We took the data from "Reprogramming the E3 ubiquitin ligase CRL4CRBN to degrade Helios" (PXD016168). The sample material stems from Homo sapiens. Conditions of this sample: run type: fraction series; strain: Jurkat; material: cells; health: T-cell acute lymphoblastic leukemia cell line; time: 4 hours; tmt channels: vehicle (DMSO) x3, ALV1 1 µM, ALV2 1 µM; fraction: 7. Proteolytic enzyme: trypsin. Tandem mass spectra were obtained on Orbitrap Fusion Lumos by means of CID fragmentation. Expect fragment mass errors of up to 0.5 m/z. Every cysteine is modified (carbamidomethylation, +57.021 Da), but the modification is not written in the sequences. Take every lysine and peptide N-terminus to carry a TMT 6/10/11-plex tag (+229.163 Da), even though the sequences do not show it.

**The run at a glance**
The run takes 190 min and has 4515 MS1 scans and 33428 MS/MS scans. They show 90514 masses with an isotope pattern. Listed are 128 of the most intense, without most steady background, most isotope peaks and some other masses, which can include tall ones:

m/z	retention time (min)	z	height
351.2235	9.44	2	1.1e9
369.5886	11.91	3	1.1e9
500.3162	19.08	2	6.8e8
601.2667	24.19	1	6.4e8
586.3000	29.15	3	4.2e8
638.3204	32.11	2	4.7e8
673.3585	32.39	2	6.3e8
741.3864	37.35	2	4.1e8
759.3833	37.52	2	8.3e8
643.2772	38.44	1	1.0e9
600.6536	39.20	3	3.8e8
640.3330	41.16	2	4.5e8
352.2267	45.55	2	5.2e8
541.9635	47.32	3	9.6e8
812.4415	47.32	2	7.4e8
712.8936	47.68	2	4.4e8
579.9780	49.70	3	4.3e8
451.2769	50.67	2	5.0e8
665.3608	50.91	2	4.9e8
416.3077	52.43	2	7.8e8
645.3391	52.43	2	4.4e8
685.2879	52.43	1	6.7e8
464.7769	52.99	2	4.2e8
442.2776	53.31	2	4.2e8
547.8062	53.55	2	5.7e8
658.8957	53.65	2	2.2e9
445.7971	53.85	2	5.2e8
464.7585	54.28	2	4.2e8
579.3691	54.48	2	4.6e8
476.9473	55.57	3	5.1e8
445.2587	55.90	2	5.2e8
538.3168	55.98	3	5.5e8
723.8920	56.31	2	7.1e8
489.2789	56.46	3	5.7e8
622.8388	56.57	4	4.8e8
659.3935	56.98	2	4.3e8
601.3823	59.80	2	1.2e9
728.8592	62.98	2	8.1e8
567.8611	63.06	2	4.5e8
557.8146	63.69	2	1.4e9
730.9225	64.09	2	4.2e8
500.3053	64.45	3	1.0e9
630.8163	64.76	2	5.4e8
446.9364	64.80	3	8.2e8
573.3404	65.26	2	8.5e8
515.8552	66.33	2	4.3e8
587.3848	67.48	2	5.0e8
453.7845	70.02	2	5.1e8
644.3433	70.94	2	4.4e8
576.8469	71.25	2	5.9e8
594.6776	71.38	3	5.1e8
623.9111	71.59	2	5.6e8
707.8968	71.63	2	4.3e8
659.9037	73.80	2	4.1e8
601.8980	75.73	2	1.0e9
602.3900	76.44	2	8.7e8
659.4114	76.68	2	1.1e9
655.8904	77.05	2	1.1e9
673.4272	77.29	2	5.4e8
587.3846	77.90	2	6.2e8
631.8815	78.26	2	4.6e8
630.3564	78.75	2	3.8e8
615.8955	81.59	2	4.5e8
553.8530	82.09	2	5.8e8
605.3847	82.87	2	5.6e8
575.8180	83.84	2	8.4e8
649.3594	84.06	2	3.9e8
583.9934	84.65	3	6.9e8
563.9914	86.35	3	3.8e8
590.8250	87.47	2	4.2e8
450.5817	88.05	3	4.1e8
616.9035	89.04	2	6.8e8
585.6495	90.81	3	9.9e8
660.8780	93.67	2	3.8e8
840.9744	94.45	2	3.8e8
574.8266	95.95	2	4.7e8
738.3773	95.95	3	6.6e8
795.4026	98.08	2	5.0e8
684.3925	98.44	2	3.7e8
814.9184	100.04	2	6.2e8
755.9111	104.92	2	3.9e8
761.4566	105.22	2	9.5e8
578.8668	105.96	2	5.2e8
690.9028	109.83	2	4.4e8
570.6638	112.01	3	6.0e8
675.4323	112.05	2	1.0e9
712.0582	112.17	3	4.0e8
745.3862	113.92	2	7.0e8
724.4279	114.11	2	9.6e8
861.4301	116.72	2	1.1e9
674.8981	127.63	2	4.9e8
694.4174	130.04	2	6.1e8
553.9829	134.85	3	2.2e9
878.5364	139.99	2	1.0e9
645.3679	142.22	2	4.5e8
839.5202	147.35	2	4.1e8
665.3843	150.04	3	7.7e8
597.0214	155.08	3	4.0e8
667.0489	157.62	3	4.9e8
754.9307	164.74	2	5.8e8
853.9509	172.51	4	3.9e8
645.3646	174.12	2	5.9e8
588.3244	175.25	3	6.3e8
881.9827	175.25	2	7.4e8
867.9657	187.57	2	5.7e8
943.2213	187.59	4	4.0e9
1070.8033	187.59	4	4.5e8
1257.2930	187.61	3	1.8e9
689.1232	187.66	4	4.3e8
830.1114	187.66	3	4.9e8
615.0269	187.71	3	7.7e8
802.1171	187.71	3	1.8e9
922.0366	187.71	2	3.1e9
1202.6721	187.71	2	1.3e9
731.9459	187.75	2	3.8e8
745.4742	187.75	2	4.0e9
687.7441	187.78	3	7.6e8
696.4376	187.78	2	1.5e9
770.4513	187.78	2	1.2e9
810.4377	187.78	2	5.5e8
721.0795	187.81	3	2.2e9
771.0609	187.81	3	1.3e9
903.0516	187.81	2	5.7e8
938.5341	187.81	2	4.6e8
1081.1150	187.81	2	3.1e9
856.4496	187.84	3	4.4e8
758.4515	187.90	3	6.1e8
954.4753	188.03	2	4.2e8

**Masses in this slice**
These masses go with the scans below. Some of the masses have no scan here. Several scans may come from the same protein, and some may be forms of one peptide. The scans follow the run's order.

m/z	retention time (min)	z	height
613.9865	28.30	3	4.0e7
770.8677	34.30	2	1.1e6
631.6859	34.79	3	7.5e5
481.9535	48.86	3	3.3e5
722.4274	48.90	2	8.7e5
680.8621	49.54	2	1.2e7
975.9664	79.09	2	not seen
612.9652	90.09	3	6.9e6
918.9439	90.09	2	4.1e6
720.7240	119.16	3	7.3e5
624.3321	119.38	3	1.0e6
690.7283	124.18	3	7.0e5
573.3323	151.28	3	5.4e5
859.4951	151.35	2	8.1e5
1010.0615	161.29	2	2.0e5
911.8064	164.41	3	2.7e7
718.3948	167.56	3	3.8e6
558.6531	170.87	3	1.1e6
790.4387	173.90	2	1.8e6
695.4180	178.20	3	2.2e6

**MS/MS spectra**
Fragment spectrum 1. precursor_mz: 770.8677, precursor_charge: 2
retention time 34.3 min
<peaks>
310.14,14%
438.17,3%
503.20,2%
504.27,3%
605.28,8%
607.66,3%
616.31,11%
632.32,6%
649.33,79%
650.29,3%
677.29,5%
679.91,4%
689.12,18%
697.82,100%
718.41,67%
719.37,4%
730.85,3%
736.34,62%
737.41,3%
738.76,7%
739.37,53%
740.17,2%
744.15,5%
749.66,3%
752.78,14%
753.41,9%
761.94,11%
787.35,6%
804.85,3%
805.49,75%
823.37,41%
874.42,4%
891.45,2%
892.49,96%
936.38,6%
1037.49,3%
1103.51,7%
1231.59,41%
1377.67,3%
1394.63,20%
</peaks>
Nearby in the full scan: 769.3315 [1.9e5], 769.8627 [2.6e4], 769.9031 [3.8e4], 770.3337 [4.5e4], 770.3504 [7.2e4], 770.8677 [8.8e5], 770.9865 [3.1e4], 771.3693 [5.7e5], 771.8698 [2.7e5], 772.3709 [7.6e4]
Putative peptide: CNTLSSPNQYQ (0.99)
Protein: T-cell antigen CD7 (CD7, P09564)
Interpreted peaks:
- 892.49: b6+
- 649.33: y5+
- 805.49: b5+
- 718.41: b4+
- 736.34: y6+
- 823.37: y7+
- 1231.59: b9+
- 1394.63: b10+
- 310.14: y2+
- 761.94: precursor-H2O++
- 605.28: b3+
- 1103.51: b8+
- 936.38: y8+
- 787.35: b5-H2O+
- 632.32: y5-NH3+
- 874.42: b6-H2O+
- 504.27: b2+
- 737.41: y6+ isotope
- 650.29: y5+ isotope
- 1037.49: y9+
- 438.17: y3+
- 1377.67: b10-NH3+

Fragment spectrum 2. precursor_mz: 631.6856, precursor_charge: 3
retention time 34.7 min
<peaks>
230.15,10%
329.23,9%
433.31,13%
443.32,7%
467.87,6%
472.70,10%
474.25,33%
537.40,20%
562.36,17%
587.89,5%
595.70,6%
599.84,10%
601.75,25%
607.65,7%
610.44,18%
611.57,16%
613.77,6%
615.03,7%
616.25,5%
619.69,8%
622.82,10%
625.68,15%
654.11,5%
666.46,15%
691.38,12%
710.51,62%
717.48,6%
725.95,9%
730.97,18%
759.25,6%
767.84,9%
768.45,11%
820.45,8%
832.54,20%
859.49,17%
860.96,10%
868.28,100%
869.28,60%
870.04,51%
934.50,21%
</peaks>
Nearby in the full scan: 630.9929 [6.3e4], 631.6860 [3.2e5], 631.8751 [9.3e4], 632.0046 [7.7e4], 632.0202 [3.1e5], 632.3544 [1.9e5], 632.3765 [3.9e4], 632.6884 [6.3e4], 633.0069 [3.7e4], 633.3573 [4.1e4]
Putative peptide: EDLKEEEEGK (0.99)
Protein: High mobility group nucleosome-binding domain-containing protein 5 (HMGN5, P82970)
Interpreted peaks:
- 710.51: y8++
- 474.25: b2+
- 601.75: b6++
- 537.40: b5++
- 730.97: b8++
- 562.36: y3+
- 666.46: b7++
- 625.68: precursor-H2O+++
- 433.31: y2+
- 691.38: y4+
- 472.70: b4++
- 767.84: y9++
- 820.45: y5+
- 654.11: y7++

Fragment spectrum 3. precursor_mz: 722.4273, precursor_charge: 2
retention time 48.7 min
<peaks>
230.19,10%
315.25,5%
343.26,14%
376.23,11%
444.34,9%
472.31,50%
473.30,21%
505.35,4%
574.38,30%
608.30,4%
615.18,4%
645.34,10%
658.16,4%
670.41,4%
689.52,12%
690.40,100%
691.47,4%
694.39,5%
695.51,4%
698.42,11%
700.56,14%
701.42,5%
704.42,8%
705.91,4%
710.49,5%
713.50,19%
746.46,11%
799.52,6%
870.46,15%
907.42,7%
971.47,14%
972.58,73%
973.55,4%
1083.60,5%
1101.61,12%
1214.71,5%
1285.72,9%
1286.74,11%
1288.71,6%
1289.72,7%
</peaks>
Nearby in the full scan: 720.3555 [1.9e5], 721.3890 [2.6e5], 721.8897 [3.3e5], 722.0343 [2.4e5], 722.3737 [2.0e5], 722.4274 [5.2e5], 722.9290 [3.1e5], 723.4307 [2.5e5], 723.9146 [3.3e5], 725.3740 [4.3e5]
Putative peptide: LEPETAPTK (0.90); alternatively LEPETATPK (0.05)
Protein: Protein PRR14L (PRR14L, Q5THK1)
Interpreted peaks for the leading candidate:
- 972.58: y7+
- 472.31: b2+
- 574.38: y3+
- 473.30: b2+ isotope
- 713.50: precursor-H2O++
- 870.46: b6+
- 343.26: b1+
- 1101.61: y8+
- 376.23: y1+
- 746.46: y5+
- 698.42: b4+
- 645.34: y4+
- 444.34: a2+
- 799.52: b5+
- 315.25: a1+
- 1083.60: y8-H2O+
- 973.55: y7+ isotope
- 670.41: a4+

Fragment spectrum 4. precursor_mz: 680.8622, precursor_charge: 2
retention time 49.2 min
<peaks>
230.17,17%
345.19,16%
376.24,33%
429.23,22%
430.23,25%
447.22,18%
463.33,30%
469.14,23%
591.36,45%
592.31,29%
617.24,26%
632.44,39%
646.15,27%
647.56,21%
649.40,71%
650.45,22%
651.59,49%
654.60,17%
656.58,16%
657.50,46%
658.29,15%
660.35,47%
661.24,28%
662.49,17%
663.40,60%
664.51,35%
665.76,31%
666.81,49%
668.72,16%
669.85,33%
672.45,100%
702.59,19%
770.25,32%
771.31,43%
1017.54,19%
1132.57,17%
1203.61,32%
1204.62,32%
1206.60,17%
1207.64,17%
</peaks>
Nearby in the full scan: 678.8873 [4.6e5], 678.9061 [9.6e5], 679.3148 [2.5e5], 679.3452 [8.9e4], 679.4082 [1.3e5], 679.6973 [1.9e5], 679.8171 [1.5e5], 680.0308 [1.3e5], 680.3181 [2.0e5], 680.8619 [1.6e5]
Putative peptide: DFYDSAGK (0.25)
Protein: Lysosomal Pro-X carboxypeptidase (PRCP, P42785), if the peptide is right
Interpreted peaks:
- 591.36: y4+
- 376.24: y1+
- 770.25: b4+
- 345.19: b1+

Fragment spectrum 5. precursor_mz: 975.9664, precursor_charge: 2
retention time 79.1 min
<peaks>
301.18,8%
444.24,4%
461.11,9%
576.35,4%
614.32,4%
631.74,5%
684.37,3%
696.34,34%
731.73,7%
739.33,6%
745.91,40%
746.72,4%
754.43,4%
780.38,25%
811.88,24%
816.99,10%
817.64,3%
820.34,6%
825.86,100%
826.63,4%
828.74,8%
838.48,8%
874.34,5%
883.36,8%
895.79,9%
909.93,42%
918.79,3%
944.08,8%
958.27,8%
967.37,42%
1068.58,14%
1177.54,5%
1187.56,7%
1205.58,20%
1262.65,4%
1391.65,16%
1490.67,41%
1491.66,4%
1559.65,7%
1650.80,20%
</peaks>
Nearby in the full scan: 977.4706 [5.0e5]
Putative peptide: AFQYVETHGEVCPAN (0.98)
Protein: Thioredoxin-dependent peroxide reductase, mitochondrial (PRDX3, P30048)
Interpreted peaks:
- 825.86: y14++ or b12++
- 909.93: b14++
- 1490.67: b11+
- 745.91: b11++
- 696.34: b10++
- 1205.58: b8+
- 1650.80: b12+
- 1391.65: b10+
- 1068.58: b7+
- 816.99: y14-H2O++ or b12-H2O++
- 461.11: y4+
- 838.48: b5+
- 883.36: y8+
- 1187.56: b8-H2O+
- 739.33: b4+
- 820.34: b5-H2O+
- 631.74: b9++
- 874.34: b13++
- 1177.54: a8+
- 444.24: y4-NH3+
- 1262.65: b9+
- 1491.66: b11+ isotope
- 576.35: b3+

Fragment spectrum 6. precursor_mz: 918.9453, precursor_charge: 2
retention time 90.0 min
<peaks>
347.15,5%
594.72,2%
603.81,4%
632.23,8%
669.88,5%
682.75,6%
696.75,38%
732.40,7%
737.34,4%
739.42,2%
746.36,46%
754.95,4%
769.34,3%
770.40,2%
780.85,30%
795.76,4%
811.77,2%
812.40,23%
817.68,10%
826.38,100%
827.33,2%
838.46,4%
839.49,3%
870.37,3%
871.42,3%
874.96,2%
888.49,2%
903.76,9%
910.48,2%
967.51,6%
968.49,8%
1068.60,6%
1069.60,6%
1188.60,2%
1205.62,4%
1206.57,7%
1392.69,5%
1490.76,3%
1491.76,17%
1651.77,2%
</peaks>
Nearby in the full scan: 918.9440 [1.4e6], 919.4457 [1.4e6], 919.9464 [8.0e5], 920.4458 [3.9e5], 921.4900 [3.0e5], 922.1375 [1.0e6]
Against scan 5, the neutral mass is about 114.04 Da lighter. Recurring here: scan 5's b4+, b5+, b7+, b8+, b10++, b11+ and b11++. Moved by the same mass: that scan's y4+ to 347.15 (y3+ here), y8+ to 769.34 (y7+ here).
Putative peptide: AFQYVETHGEVCPA (0.99)
Protein: Thioredoxin-dependent peroxide reductase, mitochondrial (PRDX3, P30048)
Interpreted peaks:
- 826.38: b12++
- 746.36: b11++
- 696.75: b10++
- 632.23: y6+
- 967.51: b6+
- 1068.60: b7+
- 347.15: y3+
- 1205.62: b8+
- 838.46: b5+
- 1490.76: b11+
- 870.37: y8+
- 769.34: y7+
- 1188.60: b8-NH3+
- 739.42: b4+
- 770.40: y7+ isotope

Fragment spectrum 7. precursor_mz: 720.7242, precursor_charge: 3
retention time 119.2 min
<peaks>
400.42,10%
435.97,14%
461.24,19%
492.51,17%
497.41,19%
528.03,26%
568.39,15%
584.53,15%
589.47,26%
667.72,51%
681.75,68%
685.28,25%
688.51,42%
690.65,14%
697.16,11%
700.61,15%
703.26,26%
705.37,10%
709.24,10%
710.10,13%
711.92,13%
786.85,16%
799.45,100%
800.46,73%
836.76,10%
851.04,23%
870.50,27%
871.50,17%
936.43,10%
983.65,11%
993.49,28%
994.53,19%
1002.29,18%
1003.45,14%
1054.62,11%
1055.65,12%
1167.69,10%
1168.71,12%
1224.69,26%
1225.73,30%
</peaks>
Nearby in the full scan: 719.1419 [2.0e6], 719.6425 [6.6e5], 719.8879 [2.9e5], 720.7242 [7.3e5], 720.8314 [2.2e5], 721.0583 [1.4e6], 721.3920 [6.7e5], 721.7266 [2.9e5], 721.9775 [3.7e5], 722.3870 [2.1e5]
Putative peptide: VNIEGGAIALGHPLGAS[-18.0106]GCR (0.80)
Protein: Acetyl-CoA acetyltransferase, cytosolic (ACAT2, Q9BWD1), if the peptide is right
Interpreted peaks:
- 799.45: y8+ or b6+
- 681.75: b12++ or y14++
- 993.49: y10+
- 870.50: b7+
- 1224.69: b11+
- 589.47: y12++
- 685.28: y7-NH3+ or b4+
- 994.53: y10+ isotope
- 461.24: y4+
- 497.41: y10++
- 871.50: b7+ isotope
- 786.85: b14++
- 584.53: b10++
- 710.10: y15++
- 983.65: b8+
- 1054.62: b9+
- 1167.69: b10+
- 936.43: y9+
- 400.42: y8++ or b6++

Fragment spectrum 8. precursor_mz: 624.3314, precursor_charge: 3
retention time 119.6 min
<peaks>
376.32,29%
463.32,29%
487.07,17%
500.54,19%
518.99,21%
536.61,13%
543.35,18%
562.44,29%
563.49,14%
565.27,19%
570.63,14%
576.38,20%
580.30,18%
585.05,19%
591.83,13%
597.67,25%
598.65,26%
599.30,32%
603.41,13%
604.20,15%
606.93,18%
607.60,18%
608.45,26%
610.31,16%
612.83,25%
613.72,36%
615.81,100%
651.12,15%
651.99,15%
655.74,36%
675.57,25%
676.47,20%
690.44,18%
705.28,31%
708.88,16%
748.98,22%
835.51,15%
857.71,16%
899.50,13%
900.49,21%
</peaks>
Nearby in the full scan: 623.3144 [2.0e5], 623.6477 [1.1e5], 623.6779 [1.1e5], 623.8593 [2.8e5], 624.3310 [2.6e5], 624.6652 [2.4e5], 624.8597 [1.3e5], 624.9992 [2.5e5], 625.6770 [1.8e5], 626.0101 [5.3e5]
Putative peptide: YDDLYHCLVSK (0.95)
Protein: Intermembrane lipid transfer protein VPS13D (VPS13D, Q5THJ4)
Interpreted peaks:
- 655.74: b8++
- 705.28: b9++
- 463.32: y2+
- 562.44: y3+
- 376.32: y1+
- 675.57: y4+
- 518.99: b6++
- 487.07: y6++
- 835.51: y5+
- 563.49: y3+ isotope
- 899.50: b5+

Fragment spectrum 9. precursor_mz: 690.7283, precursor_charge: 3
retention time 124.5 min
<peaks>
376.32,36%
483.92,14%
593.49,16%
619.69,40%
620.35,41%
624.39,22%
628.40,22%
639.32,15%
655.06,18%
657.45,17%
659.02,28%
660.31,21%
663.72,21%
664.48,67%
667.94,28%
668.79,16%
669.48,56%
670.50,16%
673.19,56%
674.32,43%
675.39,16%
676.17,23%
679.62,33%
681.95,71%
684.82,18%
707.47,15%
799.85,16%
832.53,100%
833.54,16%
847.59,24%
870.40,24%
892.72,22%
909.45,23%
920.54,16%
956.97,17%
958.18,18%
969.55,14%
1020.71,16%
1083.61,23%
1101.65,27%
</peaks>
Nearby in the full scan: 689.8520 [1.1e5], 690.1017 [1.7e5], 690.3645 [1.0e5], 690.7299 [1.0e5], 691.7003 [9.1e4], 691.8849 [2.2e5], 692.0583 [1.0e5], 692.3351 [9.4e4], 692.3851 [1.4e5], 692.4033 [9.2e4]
Putative peptide: TPSVSLTSVHPDLMK (0.98)
Protein: Vacuolar fusion protein CCZ1 homolog (CCZ1, P86791)
Interpreted peaks:
- 832.53: y5+
- 620.35: y3+
- 619.69: b10++
- 376.32: y1+
- 1101.65: b9+
- 870.40: y14++
- 1083.61: b9-H2O+
- 684.82: precursor-H2O+++
- 833.54: y5+ isotope
- 969.55: y6+

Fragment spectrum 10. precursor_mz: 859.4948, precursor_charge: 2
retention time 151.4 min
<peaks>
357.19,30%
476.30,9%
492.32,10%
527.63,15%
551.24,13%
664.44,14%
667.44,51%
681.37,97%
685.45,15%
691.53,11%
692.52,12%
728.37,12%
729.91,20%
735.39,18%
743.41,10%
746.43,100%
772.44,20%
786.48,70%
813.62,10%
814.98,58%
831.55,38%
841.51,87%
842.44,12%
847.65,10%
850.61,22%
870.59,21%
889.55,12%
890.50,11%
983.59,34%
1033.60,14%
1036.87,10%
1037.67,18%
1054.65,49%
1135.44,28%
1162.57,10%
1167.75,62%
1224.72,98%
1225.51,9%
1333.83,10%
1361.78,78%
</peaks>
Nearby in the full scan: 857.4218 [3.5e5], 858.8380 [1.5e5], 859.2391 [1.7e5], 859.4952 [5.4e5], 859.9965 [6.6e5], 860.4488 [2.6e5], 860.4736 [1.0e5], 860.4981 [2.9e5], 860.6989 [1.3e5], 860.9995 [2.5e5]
Putative peptide: VNIEGGAIALGHPLGA (0.99)
Protein: Acetyl-CoA acetyltransferase, cytosolic (ACAT2, Q9BWD1)
Interpreted peaks:
- 1224.72: b11+
- 681.37: b12++
- 1361.78: b12+
- 786.48: b14++
- 1167.75: b10+
- 814.98: b15++
- 667.44: b4-H2O+
- 1054.65: b9+
- 983.59: b8+
- 357.19: y4+
- 850.61: precursor-H2O++
- 870.59: b7+
- 729.91: b13++
- 735.39: y8+
- 1037.67: b9-NH3+
- 685.45: b4+
- 1033.60: y12+
- 664.44: y7+
- 551.24: y6+
- 1333.83: a12+
- 1162.57: y13+
- 476.30: y5-H2O+

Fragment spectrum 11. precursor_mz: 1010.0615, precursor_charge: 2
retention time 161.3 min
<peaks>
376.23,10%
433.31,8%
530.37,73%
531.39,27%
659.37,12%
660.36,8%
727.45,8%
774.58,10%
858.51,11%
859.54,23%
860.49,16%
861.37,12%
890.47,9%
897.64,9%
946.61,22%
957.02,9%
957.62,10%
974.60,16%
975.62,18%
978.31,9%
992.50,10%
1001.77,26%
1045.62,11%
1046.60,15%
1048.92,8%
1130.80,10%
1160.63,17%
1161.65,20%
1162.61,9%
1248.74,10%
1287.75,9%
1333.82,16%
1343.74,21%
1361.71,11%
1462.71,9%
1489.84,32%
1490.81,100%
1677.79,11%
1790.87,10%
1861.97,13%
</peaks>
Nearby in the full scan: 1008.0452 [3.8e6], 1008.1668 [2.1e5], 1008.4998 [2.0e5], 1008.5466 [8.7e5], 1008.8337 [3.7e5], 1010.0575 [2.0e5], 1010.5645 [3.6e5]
Putative peptide: INTESSLWSLEPGK (0.99)
Protein: NudC domain-containing protein 3 (NUDCD3, Q8IVD9)
Interpreted peaks:
- 530.37: y3+ or a3+
- 1489.84: b11+
- 859.54: y6+
- 1343.74: b10-NH3+
- 1160.63: b8+
- 974.60: b7+
- 860.49: y6+ isotope
- 659.37: y4+
- 1045.62: y7+
- 376.23: y1+
- 957.62: b7-NH3+
- 774.58: b5+
- 433.31: y2+

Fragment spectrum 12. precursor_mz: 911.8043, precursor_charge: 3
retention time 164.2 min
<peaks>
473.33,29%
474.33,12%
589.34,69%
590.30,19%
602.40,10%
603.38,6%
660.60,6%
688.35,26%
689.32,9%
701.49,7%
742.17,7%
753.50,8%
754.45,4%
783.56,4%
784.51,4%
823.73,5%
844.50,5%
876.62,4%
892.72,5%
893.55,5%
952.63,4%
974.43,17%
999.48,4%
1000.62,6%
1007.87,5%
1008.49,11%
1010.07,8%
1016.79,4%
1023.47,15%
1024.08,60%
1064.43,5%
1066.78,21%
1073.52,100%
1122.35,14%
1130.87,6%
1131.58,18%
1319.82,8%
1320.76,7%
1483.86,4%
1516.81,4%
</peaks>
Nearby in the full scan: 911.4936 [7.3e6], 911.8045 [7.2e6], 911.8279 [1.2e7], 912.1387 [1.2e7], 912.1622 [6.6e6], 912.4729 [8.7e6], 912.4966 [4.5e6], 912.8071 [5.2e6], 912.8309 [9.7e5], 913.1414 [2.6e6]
Putative peptide: QLGPQPQDIIYYEDGVVPTTDR (0.90)
Protein: T-cell antigen CD7 (CD7, P09564)
Interpreted peaks:
- 1073.52: b17++
- 589.34: y5+
- 688.35: y6+
- 590.30: y5+ isotope
- 974.43: b15++
- 1023.47: b16++
- 689.32: y6+ isotope
- 1319.82: b10+
- 753.50: b5+
- 742.17: b11++
- 1320.76: b10+ isotope
- 823.73: b12++
- 844.50: y8+
- 754.45: b5+ isotope

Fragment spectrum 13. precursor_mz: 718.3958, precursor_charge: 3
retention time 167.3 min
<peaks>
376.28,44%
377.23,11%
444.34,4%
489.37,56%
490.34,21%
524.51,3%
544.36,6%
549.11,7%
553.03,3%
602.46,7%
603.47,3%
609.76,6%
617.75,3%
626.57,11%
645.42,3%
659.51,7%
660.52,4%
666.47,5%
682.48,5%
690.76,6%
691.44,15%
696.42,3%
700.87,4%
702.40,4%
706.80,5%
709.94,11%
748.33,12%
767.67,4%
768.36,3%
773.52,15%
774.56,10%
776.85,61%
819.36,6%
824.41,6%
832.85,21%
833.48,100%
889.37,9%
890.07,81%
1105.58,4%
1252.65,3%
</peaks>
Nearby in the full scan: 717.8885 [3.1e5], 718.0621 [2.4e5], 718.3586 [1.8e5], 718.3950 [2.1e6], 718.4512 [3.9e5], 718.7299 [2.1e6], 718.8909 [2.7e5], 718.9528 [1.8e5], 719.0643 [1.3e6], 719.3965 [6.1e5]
Putative peptide: TISLENCGFEGGGLLK (0.90)
Protein: Protein PRR14L (PRR14L, Q5THK1)
Interpreted peaks:
- 776.85: b13++
- 489.37: y2+
- 376.28: y1+
- 832.85: b14++
- 490.34: y2+ isotope
- 773.52: y6+ or b5+
- 748.33: b12++
- 377.23: y1+ isotope
- 626.57: b9++
- 889.37: b15++
- 602.46: y3+
- 659.51: y4+
- 444.34: b2+
- 660.52: y4+ isotope
- 553.03: b8++
- 603.47: y3+ isotope

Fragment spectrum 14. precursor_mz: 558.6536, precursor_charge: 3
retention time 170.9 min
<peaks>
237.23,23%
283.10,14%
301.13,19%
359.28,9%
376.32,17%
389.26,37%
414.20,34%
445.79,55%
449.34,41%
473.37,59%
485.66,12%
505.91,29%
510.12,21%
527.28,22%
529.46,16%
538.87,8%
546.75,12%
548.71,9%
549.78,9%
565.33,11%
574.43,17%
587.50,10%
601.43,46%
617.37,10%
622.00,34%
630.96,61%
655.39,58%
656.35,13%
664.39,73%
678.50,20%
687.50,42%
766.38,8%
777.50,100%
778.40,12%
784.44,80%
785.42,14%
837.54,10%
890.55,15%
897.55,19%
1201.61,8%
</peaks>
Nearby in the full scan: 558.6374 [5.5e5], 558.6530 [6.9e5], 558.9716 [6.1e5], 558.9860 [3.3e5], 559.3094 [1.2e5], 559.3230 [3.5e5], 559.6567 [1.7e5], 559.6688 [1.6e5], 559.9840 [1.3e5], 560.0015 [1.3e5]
Putative peptide: DYGVLLEGS[-18.0106]GLALR (0.90)
Protein: Thioredoxin-dependent peroxide reductase, mitochondrial (PRDX3, P30048)
Interpreted peaks:
- 777.50: b5+
- 784.44: y8+
- 664.39: b4+
- 655.39: y7+
- 445.79: b6++
- 449.34: y9++
- 389.26: b5++
- 505.91: y10++
- 510.12: b7++
- 897.55: y9+
- 529.46: y5+
- 890.55: b6+
- 785.42: y8+ isotope
- 656.35: y7+ isotope
- 778.40: b5+ isotope
- 565.33: b3+
- 359.28: y3+
- 538.87: b8++

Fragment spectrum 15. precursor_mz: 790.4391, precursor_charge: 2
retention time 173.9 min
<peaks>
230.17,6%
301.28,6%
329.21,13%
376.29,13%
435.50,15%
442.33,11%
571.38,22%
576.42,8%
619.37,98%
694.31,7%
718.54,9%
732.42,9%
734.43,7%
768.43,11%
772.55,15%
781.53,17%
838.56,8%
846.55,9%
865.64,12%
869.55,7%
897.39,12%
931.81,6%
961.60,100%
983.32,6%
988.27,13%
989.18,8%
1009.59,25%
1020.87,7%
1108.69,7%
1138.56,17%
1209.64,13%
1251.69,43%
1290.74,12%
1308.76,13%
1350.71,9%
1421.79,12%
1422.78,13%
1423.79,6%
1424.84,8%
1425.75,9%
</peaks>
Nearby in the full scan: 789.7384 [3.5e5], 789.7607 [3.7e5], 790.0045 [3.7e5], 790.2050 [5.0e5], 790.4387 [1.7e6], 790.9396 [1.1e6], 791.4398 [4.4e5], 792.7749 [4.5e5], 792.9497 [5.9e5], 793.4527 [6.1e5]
Putative peptide: VLEFQDFTVPR (0.99)
Protein: Protein PRR14L (PRR14L, Q5THK1)
Interpreted peaks:
- 961.60: b6+
- 619.37: y5+
- 1251.69: y10+
- 1009.59: y8+
- 571.38: b3+
- 781.53: precursor-H2O++
- 1138.56: y9+
- 1308.76: b9+
- 1209.64: b8+
- 329.21: b1+
- 1290.74: b9-H2O+
- 442.33: b2+
- 846.55: b5+
- 718.54: b4+
- 1108.69: b7+
- 734.43: y6+
- 301.28: a1+

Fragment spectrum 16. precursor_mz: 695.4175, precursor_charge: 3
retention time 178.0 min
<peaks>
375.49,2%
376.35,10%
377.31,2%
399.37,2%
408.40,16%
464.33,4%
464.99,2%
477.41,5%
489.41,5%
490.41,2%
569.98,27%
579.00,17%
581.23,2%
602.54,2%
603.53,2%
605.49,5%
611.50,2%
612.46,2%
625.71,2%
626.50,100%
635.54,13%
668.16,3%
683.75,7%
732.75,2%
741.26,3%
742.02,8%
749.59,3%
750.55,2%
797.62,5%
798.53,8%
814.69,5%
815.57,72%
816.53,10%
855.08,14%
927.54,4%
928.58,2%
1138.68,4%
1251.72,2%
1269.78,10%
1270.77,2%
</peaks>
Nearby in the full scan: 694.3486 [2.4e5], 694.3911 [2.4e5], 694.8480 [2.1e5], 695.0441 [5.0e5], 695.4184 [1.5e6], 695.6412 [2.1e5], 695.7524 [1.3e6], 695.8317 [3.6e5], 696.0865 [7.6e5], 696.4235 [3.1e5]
Putative peptide: ADVIADIQTIPIQTK (0.99)
Protein: Protein PRR14L (PRR14L, Q5THK1)
Interpreted peaks:
- 626.50: b10-H2O++
- 815.57: y5+
- 569.98: b9-H2O++
- 579.00: b9++
- 408.40: y5++
- 855.08: b14++
- 635.54: b10++
- 816.53: y5+ isotope
- 1269.78: b10+
- 376.35: y1+
- 798.53: y5-NH3+
- 814.69: b6+
- 797.62: y5-H2O+
- 605.49: y3+
- 477.41: y2+
- 927.54: b7+
- 1138.68: b9-H2O+
- 464.33: b7++
- 377.31: y1+ isotope

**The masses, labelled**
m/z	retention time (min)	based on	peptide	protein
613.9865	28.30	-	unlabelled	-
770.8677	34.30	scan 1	CNTLSSPNQYQ	CD7
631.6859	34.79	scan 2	EDLKEEEEGK	HMGN5
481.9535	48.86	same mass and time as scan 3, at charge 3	LEPETAPTK	PRR14L
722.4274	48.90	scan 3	LEPETAPTK	PRR14L
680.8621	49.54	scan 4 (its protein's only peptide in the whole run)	DFYDSAGK (only a guess)	PRCP, if the peptide is right (rests on one peptide)
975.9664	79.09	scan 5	AFQYVETHGEVCPAN	PRDX3
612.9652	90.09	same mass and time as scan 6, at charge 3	AFQYVETHGEVCPA	PRDX3
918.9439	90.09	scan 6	AFQYVETHGEVCPA	PRDX3
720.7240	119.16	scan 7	VNIEGGAIALGHPLGAS[-18.0106]GCR (uncertain)	ACAT2, if the peptide is right
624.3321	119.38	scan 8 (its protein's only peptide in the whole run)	YDDLYHCLVSK	VPS13D (rests on one peptide)
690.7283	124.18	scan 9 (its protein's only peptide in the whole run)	TPSVSLTSVHPDLMK	CCZ1 (rests on one peptide)
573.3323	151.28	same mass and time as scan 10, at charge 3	VNIEGGAIALGHPLGA	ACAT2
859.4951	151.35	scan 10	VNIEGGAIALGHPLGA	ACAT2
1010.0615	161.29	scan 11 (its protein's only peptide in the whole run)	INTESSLWSLEPGK	NUDCD3 (rests on one peptide)
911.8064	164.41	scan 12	QLGPQPQDIIYYEDGVVPTTDR	CD7
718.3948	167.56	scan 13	TISLENCGFEGGGLLK	PRR14L
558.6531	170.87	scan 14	DYGVLLEGS[-18.0106]GLALR	PRDX3
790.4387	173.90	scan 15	VLEFQDFTVPR	PRR14L
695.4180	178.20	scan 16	ADVIADIQTIPIQTK	PRR14L

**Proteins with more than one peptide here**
- Scans 1 and 12: 2 peptides of T-cell antigen CD7 (CD7, P09564). These scans cover residues 61-82 and 230-240 of its 240 residues.
- Scans 3, 13, 15 and 16: 4 peptides of Protein PRR14L (PRR14L, Q5THK1). These scans cover residues 356-371, 698-712, 1576-1584 and 2087-2097 of its 2151 residues.
- Scans 5, 6 and 14: 3 peptides of Thioredoxin-dependent peroxide reductase, mitochondrial (PRDX3, P30048). These scans cover residues 171-184 and 218-232 of its 256 residues.